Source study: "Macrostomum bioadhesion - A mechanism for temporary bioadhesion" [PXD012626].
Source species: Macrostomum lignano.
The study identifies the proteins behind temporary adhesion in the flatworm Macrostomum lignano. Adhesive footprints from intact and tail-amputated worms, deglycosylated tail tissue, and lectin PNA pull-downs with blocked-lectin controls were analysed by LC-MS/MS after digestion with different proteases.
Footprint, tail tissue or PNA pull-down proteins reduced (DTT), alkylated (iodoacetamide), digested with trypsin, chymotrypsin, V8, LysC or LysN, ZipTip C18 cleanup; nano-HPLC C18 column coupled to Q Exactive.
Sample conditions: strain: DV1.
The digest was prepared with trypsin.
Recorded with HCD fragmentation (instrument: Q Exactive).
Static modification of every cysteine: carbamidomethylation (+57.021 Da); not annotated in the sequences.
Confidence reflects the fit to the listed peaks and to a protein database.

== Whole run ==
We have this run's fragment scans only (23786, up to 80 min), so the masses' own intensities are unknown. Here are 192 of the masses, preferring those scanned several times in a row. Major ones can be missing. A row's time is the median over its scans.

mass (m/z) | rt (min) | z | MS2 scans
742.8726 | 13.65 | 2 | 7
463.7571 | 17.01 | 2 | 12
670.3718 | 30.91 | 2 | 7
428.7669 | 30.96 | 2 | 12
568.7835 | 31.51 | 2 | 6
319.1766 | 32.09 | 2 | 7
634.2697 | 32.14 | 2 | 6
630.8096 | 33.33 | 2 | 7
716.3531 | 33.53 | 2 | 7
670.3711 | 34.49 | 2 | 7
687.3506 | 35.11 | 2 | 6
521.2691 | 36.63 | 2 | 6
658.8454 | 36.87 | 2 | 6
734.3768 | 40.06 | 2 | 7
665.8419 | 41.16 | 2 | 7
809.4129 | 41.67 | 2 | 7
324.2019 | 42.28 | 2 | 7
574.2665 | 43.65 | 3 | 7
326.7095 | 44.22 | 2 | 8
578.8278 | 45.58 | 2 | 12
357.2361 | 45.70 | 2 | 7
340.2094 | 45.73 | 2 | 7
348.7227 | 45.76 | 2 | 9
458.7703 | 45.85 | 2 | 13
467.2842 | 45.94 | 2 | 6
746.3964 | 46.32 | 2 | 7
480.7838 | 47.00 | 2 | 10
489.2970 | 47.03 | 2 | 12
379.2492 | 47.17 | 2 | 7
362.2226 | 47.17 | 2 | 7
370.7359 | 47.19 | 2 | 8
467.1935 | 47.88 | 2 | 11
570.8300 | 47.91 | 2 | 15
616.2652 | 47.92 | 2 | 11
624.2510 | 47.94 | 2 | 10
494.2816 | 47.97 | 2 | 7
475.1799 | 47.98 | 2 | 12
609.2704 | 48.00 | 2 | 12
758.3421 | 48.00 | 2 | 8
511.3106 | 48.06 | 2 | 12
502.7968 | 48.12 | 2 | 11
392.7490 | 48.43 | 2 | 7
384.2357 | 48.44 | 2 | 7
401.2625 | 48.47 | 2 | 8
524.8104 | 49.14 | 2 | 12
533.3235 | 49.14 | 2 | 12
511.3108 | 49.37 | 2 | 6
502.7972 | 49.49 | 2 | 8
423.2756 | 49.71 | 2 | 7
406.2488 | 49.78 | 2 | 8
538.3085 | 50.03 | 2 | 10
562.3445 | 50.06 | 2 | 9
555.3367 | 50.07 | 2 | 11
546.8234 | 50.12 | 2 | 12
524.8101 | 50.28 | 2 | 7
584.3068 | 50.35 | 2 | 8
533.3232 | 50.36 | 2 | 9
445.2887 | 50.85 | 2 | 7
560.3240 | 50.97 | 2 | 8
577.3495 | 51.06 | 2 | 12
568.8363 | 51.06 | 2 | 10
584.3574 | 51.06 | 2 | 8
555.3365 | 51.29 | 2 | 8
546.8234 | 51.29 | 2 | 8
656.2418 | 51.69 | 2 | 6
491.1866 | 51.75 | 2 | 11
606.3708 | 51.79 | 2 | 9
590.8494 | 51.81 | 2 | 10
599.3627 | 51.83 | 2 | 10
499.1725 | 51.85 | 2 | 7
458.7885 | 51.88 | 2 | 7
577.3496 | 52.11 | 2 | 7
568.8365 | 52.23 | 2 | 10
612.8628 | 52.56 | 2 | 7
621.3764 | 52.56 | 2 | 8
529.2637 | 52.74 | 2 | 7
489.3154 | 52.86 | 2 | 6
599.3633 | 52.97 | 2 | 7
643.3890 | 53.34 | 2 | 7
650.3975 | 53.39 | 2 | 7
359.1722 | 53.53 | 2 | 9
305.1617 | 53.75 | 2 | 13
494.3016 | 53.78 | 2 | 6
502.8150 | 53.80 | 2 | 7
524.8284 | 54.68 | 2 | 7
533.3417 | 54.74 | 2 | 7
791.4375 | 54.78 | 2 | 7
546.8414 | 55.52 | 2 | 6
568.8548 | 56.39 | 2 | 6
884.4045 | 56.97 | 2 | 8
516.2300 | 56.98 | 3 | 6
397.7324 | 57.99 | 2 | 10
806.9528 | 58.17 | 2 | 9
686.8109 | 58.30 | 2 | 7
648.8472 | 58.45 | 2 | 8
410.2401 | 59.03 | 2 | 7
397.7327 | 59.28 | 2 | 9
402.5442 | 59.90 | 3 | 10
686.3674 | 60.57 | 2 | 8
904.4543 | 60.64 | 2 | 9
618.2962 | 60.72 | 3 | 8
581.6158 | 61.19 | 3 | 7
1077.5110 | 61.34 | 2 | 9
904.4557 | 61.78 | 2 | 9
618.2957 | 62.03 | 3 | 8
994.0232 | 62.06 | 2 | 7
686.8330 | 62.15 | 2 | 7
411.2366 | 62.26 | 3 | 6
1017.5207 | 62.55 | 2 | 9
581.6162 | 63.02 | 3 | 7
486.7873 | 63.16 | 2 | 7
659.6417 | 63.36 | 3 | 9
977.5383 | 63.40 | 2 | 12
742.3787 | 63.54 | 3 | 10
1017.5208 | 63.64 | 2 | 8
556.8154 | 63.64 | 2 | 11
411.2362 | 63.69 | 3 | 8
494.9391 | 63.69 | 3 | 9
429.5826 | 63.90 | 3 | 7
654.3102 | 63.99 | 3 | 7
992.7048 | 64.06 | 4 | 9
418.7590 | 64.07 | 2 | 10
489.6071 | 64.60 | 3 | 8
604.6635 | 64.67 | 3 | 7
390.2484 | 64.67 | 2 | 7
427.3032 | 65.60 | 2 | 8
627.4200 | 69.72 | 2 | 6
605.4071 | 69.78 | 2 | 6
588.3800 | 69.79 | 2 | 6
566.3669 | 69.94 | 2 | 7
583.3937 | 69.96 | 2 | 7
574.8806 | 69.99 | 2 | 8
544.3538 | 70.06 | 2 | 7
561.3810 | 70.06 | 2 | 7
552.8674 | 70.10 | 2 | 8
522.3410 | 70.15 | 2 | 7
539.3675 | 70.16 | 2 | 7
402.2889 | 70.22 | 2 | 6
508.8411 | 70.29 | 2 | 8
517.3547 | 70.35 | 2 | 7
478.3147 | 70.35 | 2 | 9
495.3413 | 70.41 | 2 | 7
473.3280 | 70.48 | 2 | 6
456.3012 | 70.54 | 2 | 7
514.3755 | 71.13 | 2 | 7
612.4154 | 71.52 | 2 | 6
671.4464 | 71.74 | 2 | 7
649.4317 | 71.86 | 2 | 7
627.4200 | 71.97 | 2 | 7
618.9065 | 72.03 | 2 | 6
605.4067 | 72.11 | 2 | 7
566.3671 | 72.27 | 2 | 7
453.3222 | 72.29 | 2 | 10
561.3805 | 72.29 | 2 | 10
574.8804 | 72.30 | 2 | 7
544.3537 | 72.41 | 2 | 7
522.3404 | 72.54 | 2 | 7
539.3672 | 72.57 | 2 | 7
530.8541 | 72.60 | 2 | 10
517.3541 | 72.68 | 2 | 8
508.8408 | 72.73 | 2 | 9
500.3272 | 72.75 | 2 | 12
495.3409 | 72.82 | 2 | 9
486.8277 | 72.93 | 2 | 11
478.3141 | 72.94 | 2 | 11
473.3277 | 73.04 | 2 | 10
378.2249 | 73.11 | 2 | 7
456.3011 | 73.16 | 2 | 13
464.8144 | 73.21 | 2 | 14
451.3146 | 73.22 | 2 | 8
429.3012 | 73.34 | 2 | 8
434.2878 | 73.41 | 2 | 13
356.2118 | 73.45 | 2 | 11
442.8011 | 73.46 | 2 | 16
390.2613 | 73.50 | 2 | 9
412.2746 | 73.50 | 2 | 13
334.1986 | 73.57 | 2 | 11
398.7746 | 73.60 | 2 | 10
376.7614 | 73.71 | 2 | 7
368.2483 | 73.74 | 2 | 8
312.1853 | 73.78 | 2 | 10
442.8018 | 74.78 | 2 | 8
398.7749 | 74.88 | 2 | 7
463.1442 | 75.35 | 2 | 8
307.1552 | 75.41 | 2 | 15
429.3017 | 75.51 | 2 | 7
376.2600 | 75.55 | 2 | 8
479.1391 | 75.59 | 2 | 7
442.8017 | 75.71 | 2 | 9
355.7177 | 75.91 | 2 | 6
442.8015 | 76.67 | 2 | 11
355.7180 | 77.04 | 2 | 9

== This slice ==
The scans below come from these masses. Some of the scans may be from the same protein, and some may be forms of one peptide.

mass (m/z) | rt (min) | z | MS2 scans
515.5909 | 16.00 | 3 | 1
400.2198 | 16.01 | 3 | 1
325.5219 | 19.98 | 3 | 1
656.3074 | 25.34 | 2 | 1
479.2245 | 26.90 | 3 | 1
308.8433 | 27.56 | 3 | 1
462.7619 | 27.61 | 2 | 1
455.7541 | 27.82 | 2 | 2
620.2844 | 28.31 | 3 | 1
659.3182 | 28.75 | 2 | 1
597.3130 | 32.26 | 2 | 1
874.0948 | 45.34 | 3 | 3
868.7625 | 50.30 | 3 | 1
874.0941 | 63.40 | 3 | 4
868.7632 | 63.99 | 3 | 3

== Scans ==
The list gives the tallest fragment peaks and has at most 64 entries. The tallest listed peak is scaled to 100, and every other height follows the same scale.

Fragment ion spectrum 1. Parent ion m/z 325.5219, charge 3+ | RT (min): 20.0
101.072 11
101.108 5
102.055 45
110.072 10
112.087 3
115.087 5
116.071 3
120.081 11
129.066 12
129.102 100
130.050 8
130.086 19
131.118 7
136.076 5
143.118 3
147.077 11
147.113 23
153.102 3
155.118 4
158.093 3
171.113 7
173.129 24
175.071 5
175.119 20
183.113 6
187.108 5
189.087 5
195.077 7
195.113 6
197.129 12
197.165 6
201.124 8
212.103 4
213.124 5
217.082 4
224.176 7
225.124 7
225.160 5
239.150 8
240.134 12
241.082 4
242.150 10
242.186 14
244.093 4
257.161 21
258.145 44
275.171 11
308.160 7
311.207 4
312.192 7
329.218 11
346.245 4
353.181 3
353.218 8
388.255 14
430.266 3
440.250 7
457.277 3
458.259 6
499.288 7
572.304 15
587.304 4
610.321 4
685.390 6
Peak identities: y1 = 147.11; y2 = 275.17; y3 = 388.26; b2 = 242.19; b3 = 329.22; b4 = 458.26; b5 = 587.30; y1-H2O = 129.10; y1-NH3 = 130.09; y2-H2O = 257.16; y2-NH3 = 258.15; y4-H2O = 499.29; b2-H2O = 224.18; b2-NH3 = 225.16; b3-H2O = 311.21; b3-NH3 = 312.19; b4-H2O = 440.25; a1 = 101.11; a4 = 430.27; imm(Q) = 101.07; imm(E) = 102.06
Proposed peptides:
* KLSEELQK (90%)

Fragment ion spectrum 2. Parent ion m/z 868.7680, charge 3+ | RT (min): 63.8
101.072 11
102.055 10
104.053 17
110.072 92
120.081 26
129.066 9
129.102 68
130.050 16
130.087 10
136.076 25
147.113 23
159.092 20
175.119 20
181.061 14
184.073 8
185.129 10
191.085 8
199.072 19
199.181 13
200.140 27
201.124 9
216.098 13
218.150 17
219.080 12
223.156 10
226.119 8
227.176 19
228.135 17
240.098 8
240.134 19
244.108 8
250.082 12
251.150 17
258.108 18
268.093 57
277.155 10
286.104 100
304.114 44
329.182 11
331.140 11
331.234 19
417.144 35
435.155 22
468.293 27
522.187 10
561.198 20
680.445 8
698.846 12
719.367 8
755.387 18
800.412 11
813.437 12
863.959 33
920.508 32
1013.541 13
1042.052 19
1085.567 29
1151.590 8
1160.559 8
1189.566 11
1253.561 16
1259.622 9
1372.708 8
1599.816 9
Peak identities: y1 = 147.11; y2 = 218.15; y3 = 331.23; y4 = 468.29; y6 = 680.45; y15 2+ = 813.44; y16 2+ = 863.96; y17 2+ = 920.51; y18 2+ = 1013.54; y19 2+ = 1042.05; y20 2+ = 1085.57; b1 = 130.05; b3 = 304.11; b4 = 435.16; b5 = 522.19; y1-H2O = 129.10; y1-NH3 = 130.09; y2-H2O = 200.14; y2-NH3 = 201.12; b2-H2O = 199.07; b3-H2O = 286.10; b4-H2O = 417.14; b6-H2O = 561.20; a1 = 102.06; int IA = 185.13; int SM-CO = 191.09; int SM = 219.08; int HI-CO = 223.16; int NI = 228.14; int GW = 244.11; int HI = 251.15; int SGW = 331.14; imm(M) = 104.05; imm(H) = 110.07; imm(W) = 159.09
Proposed peptides:
* (ac)-SSSMSGWLTSSNISGREDLVHIAK (99%)

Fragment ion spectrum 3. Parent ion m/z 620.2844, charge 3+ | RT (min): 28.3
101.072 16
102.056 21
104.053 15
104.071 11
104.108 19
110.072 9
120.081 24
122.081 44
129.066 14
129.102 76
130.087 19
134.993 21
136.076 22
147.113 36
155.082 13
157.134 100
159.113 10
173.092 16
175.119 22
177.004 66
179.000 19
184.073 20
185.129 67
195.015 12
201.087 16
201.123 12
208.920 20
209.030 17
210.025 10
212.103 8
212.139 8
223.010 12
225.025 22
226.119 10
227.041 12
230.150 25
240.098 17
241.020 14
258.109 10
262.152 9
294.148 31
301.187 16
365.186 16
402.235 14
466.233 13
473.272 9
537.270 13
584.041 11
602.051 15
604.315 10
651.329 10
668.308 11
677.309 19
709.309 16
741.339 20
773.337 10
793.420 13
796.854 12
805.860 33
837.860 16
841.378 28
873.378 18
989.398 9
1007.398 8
Peak identities: y1 = 147.11; y2 = 294.15; y3 = 365.19; y4 = 466.23; y5 = 537.27; y6 = 668.31; y12 2+ = 709.31; y13 2+ = 773.34; y14 2+ = 837.86; y15 2+ = 873.38; b2 = 185.13; y1-H2O = 129.10; y1-NH3 = 130.09; y2-CH4SO = 230.15; y3-CH4SO = 301.19; y4-CH4SO = 402.24; y5-CH4SO = 473.27; y6-CH4SO = 604.32; y12-CH4SO 2+ = 677.31; y13-CH4SO 2+ = 741.34; y14-CH4SO 2+ = 805.86; y15-CH4SO 2+ = 841.38; a2 = 157.13; imm(Q) = 101.07; imm(E) = 102.06; imm(M) = 104.05; imm(Y) = 136.08
Proposed peptides:
* LAEQAERYDDMATAM(ox)K (99%)

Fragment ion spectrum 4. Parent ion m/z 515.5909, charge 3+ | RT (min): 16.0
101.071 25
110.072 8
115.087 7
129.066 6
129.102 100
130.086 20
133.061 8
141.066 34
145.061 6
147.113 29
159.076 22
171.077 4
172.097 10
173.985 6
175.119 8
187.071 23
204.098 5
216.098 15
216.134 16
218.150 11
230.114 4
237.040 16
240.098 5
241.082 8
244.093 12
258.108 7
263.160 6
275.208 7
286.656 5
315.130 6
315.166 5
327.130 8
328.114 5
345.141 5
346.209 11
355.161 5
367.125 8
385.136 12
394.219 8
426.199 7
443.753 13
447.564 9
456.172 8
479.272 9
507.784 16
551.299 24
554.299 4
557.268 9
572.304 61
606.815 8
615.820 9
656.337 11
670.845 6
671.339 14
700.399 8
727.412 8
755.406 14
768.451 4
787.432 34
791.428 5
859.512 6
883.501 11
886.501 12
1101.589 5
Peak identities: y1 = 147.11; y2 = 218.15; y4 = 346.21; y6 = 572.30; y6 2+ = 286.66; y7 = 700.40; y8 = 787.43; y8 2+ = 394.22; y9 = 886.50; y9 2+ = 443.75; y10 2+ = 479.27; y11 2+ = 507.78; y12 = 1101.59; y12 2+ = 551.30; y13 2+ = 615.82; b2 = 187.07; b3 = 315.13; y1-H2O = 129.10; y1-NH3 = 130.09; y6-H2O = 554.30; y13-H2O 2+ = 606.82; y14-H2O 2+ = 670.85; y14-NH3 2+ = 671.34; a2 = 159.08; int GA = 129.07; int SG = 145.06; int SGA = 216.10; int SK = 216.13; int QE-CO = 230.11; int QE-H2O = 240.10; int DQ = 244.09; int QE = 258.11; int SGAV = 315.17; int QES-H2O = 327.13; int QES = 345.14; int PEGA = 355.16; int PEGAA = 426.20; imm(Q) = 101.07
Proposed peptides:
* ADQESGAVSKPEGAAK (99%)

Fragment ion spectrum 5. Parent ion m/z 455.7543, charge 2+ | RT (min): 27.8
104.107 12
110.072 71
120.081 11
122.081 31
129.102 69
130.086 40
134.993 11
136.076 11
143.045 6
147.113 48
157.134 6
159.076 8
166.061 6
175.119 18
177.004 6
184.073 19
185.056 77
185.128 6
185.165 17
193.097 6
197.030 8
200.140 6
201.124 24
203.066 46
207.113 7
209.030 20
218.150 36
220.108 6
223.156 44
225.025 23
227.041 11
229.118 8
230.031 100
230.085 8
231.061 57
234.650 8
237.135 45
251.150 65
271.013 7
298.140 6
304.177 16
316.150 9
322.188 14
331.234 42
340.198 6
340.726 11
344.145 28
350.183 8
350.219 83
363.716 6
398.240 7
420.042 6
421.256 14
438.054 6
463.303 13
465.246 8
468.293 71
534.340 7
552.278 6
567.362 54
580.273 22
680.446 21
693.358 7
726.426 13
Peak identities: y1 = 147.11; y2 = 218.15; y3 = 331.23; y4 = 468.29; y4 2+ = 234.65; y5 = 567.36; y6 = 680.45; y6 2+ = 340.73; y7 2+ = 398.24; b2 = 231.06; b3 = 344.15; b5 = 580.27; b6 = 693.36; y1-H2O = 129.10; y1-NH3 = 130.09; y2-H2O = 200.14; y2-NH3 = 201.12; a2 = 203.07; a3 = 316.15; a5 = 552.28; int IA-CO = 157.13; int IA = 185.13; int HI-CO = 223.16; int DL = 229.12; int VH = 237.14; int HI = 251.15; int HIA = 322.19; int LVH = 350.22; int VHIA = 421.26; int LVHI = 463.30; int DLVH = 465.25; imm(H) = 110.07
Proposed peptides:
* DDLVHIAK (99%)

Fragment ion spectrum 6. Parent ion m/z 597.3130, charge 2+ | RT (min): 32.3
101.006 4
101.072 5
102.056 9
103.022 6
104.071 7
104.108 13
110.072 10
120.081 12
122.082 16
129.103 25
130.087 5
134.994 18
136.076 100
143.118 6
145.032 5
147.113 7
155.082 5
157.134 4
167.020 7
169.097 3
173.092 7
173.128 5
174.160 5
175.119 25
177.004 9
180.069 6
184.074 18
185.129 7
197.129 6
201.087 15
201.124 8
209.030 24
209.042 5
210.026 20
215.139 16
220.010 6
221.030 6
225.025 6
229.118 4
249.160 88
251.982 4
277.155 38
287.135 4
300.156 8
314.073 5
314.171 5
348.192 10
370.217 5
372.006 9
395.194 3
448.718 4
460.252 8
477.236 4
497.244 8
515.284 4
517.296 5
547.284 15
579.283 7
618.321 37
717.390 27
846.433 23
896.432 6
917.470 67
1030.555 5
Peak identities: y1 = 175.12; y4 = 460.25; y5 = 547.28; y6 = 618.32; y7 = 717.39; y8 = 846.43; y9 = 917.47; y10 = 1030.56; b2 = 277.16; b3 = 348.19; b4 = 477.24; y2-NH3 = 287.14; a2 = 249.16; int LA-CO = 157.13; int AE-CO = 173.09; int LA = 185.13; int AE = 201.09; int EV-CO = 201.12; int EV = 229.12; int AEV = 300.16; int LAE = 314.17; imm(E) = 102.06; imm(Y) = 136.08
Proposed peptides:
* YLAEVASGVER (99%)

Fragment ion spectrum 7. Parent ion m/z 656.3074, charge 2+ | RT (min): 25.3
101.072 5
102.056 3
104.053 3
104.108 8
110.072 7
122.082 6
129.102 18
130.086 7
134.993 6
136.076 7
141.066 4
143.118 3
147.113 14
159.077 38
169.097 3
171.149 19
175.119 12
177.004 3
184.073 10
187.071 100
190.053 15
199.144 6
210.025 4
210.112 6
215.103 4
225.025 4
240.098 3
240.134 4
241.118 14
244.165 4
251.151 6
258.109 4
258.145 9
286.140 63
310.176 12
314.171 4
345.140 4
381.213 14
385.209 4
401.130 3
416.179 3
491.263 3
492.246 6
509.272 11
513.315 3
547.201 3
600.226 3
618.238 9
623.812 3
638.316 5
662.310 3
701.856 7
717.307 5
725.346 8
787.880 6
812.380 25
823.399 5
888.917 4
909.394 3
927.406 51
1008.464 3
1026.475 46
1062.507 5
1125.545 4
Peak identities: y1 = 147.11; y2 = 310.18; y3 = 381.21; y4 = 509.27; y5 = 638.32; y6 = 725.35; y7 = 812.38; y8 = 927.41; y9 = 1026.48; y10 = 1125.55; b2 = 187.07; b3 = 286.14; b4 = 385.21; y1-H2O = 129.10; y1-NH3 = 130.09; y4-H2O = 491.26; y4-NH3 = 492.25; y8-H2O = 909.39; y9-H2O = 1008.46; a2 = 159.08; a3 = 258.15; int VV-CO = 171.15; int VV = 199.14; int VD = 215.10; int EQ-H2O = 240.10; int EQ = 258.11; int VVD = 314.17; int SEQ = 345.14; int SEQA = 416.18; imm(Q) = 101.07; imm(E) = 102.06; imm(Y) = 136.08
Proposed peptides:
* DAVVDSSEQAYK (99%)

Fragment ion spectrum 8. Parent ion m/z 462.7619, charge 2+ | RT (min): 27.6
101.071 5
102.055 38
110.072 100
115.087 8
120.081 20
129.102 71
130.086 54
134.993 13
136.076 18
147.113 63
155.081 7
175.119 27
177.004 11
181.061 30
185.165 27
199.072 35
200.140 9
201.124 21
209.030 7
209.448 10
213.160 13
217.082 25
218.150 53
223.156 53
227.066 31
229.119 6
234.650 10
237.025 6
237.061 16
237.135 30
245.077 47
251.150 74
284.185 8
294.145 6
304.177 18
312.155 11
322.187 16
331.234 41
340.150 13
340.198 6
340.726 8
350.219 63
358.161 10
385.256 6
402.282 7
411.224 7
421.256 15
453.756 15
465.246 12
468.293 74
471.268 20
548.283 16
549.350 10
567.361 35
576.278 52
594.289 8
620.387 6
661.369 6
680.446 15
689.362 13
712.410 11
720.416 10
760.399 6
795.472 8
Compared with scan 2, this peptide measures about 1679.77 Da lighter. Recurring here: scan 2's y1, y2, y3, y4 and y6.
Peak identities: y1 = 147.11; y2 = 218.15; y3 = 331.23; y4 = 468.29; y4 2+ = 234.65; y5 = 567.36; y5 2+ = 284.19; y6 = 680.45; y6 2+ = 340.73; y7 = 795.47; b2 = 245.08; b3 = 358.16; b5 = 594.29; y1-H2O = 129.10; y1-NH3 = 130.09; y2-H2O = 200.14; y2-NH3 = 201.12; b2-H2O = 227.07; b3-H2O = 340.15; b5-H2O = 576.28; b6-H2O = 689.36; b7-H2O = 760.40; a1 = 102.06; a2 = 217.08; p-H2O 2+ = 453.76; int LV-CO = 185.17; int LV = 213.16; int HI-CO = 223.16; int DL = 229.12; int VH = 237.14; int HI = 251.15; int HIA = 322.19; int LVH = 350.22; int VHIA = 421.26; int DLVH = 465.25; imm(H) = 110.07
Proposed peptides:
* EDLVHIAK (99%)

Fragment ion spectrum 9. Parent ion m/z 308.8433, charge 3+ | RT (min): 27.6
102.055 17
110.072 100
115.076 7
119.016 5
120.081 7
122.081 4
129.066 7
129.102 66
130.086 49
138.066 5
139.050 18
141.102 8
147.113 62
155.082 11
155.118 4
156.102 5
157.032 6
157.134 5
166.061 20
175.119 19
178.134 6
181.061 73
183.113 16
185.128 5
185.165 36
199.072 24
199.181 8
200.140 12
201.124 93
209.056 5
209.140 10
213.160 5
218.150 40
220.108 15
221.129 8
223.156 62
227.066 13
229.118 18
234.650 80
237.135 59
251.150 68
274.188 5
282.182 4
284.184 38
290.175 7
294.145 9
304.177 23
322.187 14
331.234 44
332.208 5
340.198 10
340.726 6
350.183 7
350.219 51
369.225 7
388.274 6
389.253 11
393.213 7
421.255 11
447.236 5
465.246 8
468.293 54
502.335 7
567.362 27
Same neutral mass as scan 8, at another charge and at about the same time. The peaks in common include scan 8's y1, y2, y3, y4, y4 2+, y5, y5 2+ and y6 2+.
Peak identities: y1 = 147.11; y2 = 218.15; y3 = 331.23; y4 = 468.29; y4 2+ = 234.65; y5 = 567.36; y5 2+ = 284.18; y6 2+ = 340.73; y1-H2O = 129.10; y1-NH3 = 130.09; y2-H2O = 200.14; y2-NH3 = 201.12; b2-H2O = 227.07; a1 = 102.06; int IA-CO = 157.13; int IA = 185.13; int LV-CO = 185.17; int VH-CO = 209.14; int LV = 213.16; int HI-CO = 223.16; int DL = 229.12; int VH = 237.14; int HI = 251.15; int HIA = 322.19; int LVH = 350.22; int VHIA = 421.26; int DLVH = 465.25; imm(H) = 110.07
Proposed peptides:
* EDLVHIAK (99%)

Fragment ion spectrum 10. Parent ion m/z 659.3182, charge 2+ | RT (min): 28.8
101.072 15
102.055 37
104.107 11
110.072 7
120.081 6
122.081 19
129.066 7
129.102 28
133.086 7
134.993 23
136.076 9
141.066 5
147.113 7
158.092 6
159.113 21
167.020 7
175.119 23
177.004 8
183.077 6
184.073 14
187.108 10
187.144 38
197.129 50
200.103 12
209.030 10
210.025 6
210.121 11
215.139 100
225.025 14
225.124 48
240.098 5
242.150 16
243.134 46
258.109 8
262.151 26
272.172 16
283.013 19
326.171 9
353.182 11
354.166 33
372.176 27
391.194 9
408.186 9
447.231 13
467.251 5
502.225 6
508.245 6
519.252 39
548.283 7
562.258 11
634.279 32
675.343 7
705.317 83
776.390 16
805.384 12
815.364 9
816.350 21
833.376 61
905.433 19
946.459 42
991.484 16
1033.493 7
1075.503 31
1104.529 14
Peak identities: y1 = 175.12; y2 = 262.15; y3 = 391.19; y4 = 519.25; y5 = 634.28; y6 = 705.32; y7 = 833.38; y8 = 946.46; y9 = 1075.50; b2 = 243.13; b3 = 372.18; y1-NH3 = 158.09; y4-NH3 = 502.23; y7-H2O = 815.36; y7-NH3 = 816.35; y7-H2O 2+ = 408.19; b2-H2O = 225.12; b3-H2O = 354.17; b4-H2O = 467.25; a1 = 102.06; a2 = 215.14; int QA = 200.10; int QE-H2O = 240.10; int LQ = 242.15; int QE = 258.11; imm(Q) = 101.07
Proposed peptides:
* ELELQADQESR (99%)

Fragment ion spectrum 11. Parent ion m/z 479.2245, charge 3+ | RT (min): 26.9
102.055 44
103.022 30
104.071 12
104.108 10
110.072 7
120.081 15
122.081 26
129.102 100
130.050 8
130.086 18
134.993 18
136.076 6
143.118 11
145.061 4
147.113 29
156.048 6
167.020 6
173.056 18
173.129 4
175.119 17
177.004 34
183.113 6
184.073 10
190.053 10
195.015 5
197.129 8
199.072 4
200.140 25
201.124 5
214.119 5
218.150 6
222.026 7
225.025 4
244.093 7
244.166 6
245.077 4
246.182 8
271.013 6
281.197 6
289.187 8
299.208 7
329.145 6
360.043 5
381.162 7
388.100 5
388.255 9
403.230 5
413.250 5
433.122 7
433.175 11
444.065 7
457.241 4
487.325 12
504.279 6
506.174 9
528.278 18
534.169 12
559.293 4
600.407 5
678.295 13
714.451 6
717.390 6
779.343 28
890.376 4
Peak identities: nothing assigned
Proposed peptides: none found

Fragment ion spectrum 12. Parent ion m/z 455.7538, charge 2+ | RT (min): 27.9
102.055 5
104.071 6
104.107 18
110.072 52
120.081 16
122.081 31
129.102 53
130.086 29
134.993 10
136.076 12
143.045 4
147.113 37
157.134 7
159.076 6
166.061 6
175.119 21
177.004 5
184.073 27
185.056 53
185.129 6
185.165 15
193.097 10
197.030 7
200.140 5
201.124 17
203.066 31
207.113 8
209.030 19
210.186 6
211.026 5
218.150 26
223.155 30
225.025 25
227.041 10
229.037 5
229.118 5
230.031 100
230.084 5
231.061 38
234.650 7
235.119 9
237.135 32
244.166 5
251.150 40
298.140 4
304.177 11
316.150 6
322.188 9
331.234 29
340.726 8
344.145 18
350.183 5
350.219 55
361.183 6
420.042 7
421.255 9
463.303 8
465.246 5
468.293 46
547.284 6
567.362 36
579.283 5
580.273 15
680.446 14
Same precursor as scan 5 and at about the same time. The peaks in common include that scan's y1, y2, y3, y4, y4 2+, y5, y6 and y6 2+.
Peak identities: y1 = 147.11; y2 = 218.15; y3 = 331.23; y4 = 468.29; y4 2+ = 234.65; y5 = 567.36; y6 = 680.45; y6 2+ = 340.73; b2 = 231.06; b3 = 344.15; b5 = 580.27; y1-H2O = 129.10; y1-NH3 = 130.09; y2-H2O = 200.14; y2-NH3 = 201.12; a2 = 203.07; a3 = 316.15; int HIA = 322.19; int LVH = 350.22; int VHIA = 421.26; int LVHI = 463.30; int DLVH = 465.25; imm(H) = 110.07
Proposed peptides:
* DDLVHIAK (99%)

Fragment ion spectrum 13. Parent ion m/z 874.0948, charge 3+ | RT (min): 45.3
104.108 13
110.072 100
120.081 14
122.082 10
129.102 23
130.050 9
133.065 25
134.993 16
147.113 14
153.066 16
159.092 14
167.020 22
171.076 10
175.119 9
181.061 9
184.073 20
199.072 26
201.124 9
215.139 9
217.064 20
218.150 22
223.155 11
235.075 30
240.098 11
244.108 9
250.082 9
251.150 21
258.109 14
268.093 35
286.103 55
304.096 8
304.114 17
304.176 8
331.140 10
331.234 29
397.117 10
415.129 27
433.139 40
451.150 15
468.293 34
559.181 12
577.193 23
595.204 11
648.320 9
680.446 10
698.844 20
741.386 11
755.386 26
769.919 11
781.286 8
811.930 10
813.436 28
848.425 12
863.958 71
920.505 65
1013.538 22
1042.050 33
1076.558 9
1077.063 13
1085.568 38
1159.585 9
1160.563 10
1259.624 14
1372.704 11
Against scan 2, this peptide measures about 15.98 Da heavier. The peaks in common include scan 2's y4, y6, y15 2+, y16 2+, y17 2+, y18 2+, y19 2+ and y20 2+.
Peak identities: y1 = 147.11; y2 = 218.15; y3 = 331.23; y4 = 468.29; y6 = 680.45; y14 2+ = 769.92; y15 2+ = 813.44; y16 2+ = 863.96; y17 2+ = 920.51; y18 2+ = 1013.54; y19 2+ = 1042.05; y20 2+ = 1085.57; b1 = 130.05; b3 = 304.11; b4 = 451.15; b6 = 595.20; b7 = 781.29; y1-H2O = 129.10; y2-NH3 = 201.12; y20-H2O 2+ = 1076.56; y20-NH3 2+ = 1077.06; b2-H2O = 199.07; b3-H2O = 286.10; b4-H2O = 433.14; b6-H2O = 577.19; int LT = 215.14; int SM(ox)-H2O = 217.06; int HI-CO = 223.16; int SM(ox) = 235.08; int GW = 244.11; int HI = 251.15; int SGW = 331.14; imm(H) = 110.07; imm(W) = 159.09
Proposed peptides:
* (ac)-SSSM(ox)SGWLTSSNISGREDLVHIAK (99%)

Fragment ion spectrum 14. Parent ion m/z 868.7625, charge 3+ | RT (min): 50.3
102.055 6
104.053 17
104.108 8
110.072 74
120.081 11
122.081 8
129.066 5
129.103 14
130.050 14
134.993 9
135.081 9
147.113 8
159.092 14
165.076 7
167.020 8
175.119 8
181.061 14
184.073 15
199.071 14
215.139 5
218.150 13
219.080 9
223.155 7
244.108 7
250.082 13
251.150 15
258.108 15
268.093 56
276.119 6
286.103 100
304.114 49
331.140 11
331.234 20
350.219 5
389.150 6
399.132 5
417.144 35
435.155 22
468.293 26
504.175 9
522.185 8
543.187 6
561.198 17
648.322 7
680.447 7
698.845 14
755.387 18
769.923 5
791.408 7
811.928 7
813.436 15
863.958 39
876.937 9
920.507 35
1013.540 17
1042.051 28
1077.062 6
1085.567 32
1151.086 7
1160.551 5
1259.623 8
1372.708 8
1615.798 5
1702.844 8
Same precursor as scan 2, but 14 min earlier. Recurring here: that scan's y4, y6, y15 2+, y16 2+, y17 2+, y18 2+, y19 2+ and y20 2+.
Peak identities: y1 = 147.11; y2 = 218.15; y3 = 331.23; y4 = 468.29; y6 = 680.45; y14 2+ = 769.92; y15 2+ = 813.44; y16 2+ = 863.96; y17 2+ = 920.51; y18 2+ = 1013.54; y19 2+ = 1042.05; y20 2+ = 1085.57; y21 2+ = 1151.09; b1 = 130.05; b3 = 304.11; b4 = 435.16; b5 = 522.19; y1-H2O = 129.10; y20-NH3 2+ = 1077.06; b2-H2O = 199.07; b3-H2O = 286.10; b4-H2O = 417.14; b5-H2O = 504.18; b6-H2O = 561.20; a1 = 102.06; a3 = 276.12; int LT = 215.14; int SM = 219.08; int HI-CO = 223.16; int GW = 244.11; int HI = 251.15; int SGW = 331.14; int LVH = 350.22; imm(M) = 104.05; imm(H) = 110.07; imm(W) = 159.09
Proposed peptides:
* (ac)-SSSMSGWLTSSNISGREDLVHIAK (99%)

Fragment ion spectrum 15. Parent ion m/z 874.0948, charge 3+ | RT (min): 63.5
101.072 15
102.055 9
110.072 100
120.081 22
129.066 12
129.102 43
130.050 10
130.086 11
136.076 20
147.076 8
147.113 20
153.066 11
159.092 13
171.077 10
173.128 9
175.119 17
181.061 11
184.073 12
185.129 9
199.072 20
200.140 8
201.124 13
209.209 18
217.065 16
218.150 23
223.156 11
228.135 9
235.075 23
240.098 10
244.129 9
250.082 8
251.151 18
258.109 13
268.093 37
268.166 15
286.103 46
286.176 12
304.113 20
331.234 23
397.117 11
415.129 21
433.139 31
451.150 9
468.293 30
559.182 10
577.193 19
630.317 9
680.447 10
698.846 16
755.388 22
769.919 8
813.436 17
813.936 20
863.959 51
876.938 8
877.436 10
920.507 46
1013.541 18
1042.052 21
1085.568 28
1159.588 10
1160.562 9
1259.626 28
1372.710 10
The same precursor as scan 13, but 18 min later. The peaks in common include scan 13's y6, y14 2+, y15 2+, y16 2+, y17 2+, y18 2+, y19 2+ and y20 2+.
Peak identities: y1 = 147.11; y2 = 218.15; y3 = 331.23; y4 = 468.29; y6 = 680.45; y14 2+ = 769.92; y15 2+ = 813.44; y16 2+ = 863.96; y17 2+ = 920.51; y18 2+ = 1013.54; y19 2+ = 1042.05; y20 2+ = 1085.57; b1 = 130.05; b3 = 304.11; b4 = 451.15; y1-H2O = 129.10; y1-NH3 = 130.09; y2-H2O = 200.14; y2-NH3 = 201.12; b2-H2O = 199.07; b3-H2O = 286.10; b4-H2O = 433.14; b6-H2O = 577.19; a1 = 102.06; int IA = 185.13; int SM(ox)-H2O = 217.07; int HI-CO = 223.16; int NI = 228.14; int SM(ox) = 235.08; int HI = 251.15; imm(H) = 110.07; imm(W) = 159.09; y15 2+ M+1 = 813.94
Proposed peptides:
* (ac)-SSSM(ox)SGWLTSSNISGREDLVHIAK (99%)

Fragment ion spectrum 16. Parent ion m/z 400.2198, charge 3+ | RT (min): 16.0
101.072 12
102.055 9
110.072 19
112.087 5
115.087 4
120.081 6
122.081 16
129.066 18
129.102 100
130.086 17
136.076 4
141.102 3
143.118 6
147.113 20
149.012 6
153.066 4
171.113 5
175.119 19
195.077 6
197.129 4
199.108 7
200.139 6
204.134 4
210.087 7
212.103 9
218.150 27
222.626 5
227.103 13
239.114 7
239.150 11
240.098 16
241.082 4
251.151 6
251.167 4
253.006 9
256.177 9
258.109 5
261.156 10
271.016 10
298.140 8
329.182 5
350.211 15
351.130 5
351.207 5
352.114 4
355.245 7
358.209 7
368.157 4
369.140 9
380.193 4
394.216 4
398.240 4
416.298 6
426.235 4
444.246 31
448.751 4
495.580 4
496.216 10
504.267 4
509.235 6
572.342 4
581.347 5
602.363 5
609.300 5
Peak identities: y1 = 147.11; y2 = 218.15; y4 = 444.25; y4 2+ = 222.63; y5 = 572.34; y1-H2O = 129.10; y1-NH3 = 130.09; y2-H2O = 200.14; y3-H2O = 329.18; y4-H2O = 426.24; y7-H2O 2+ = 398.24; b2-H2O = 239.11; b2-NH3 = 240.10; b3-H2O = 368.16; b3-NH3 = 369.14; b4-H2O = 496.22; b5-H2O = 609.30; a1 = 101.07; p-H2O 3+ = 394.22; int PEA = 298.14; imm(E) = 102.06
Proposed peptides:
* QQEQLKPEAK (90%)

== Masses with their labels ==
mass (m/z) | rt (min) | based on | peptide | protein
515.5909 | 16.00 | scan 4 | ADQESGAVSKPEGAAK | Calponin-homology (CH) domain-containing protein (A0A1I8GY79)
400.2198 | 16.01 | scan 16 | QQEQLKPEAK | Calponin-homology (CH) domain-containing protein (A0A1I8GY79)
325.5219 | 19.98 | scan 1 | KLSEELQK | IF rod domain-containing protein (A0A267DRI3)
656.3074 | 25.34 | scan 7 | DAVVDSSEQAYK | a variant or close relative of 14_3_3 domain-containing protein (A0A1I8IT57)
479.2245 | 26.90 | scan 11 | unknown | -
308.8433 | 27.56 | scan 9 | EDLVHIAK | 14_3_3 domain-containing protein (A0A1I8IT57)
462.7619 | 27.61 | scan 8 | EDLVHIAK | 14_3_3 domain-containing protein (A0A1I8IT57)
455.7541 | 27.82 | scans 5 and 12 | DDLVHIAK | a variant or close relative of 14_3_3 domain-containing protein (A0A1I8IT57)
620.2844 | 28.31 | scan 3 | LAEQAERYDDMATAM(ox)K | 14_3_3 domain-containing protein (A0A1I8IT57)
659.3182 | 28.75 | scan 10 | ELELQADQESR | Calponin-homology (CH) domain-containing protein (A0A1I8GY79)
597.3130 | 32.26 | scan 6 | YLAEVASGVER | a variant or close relative of 14_3_3 domain-containing protein (A0A1I8IT57)
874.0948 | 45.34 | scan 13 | (ac)-SSSM(ox)SGWLTSSNISGREDLVHIAK | 14_3_3 domain-containing protein (A0A1I8IT57)
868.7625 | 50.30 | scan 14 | (ac)-SSSMSGWLTSSNISGREDLVHIAK | 14_3_3 domain-containing protein (A0A1I8IT57)
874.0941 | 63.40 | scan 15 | (ac)-SSSM(ox)SGWLTSSNISGREDLVHIAK | 14_3_3 domain-containing protein (A0A1I8IT57)
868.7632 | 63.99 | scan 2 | (ac)-SSSMSGWLTSSNISGREDLVHIAK | 14_3_3 domain-containing protein (A0A1I8IT57)

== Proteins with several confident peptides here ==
- Scans 2, 3, 5, 6, 7, 8, 9, 12, 13, 14 and 15: 6 peptides of 14_3_3 domain-containing protein (A0A1I8IT57) or of its close relatives.
- Scans 4, 10 and 16: 3 peptides of Calponin-homology (CH) domain-containing protein (A0A1I8GY79). These scans cover residues 2469-2484, 2919-2929 and 3071-3080 of its 4313 residues.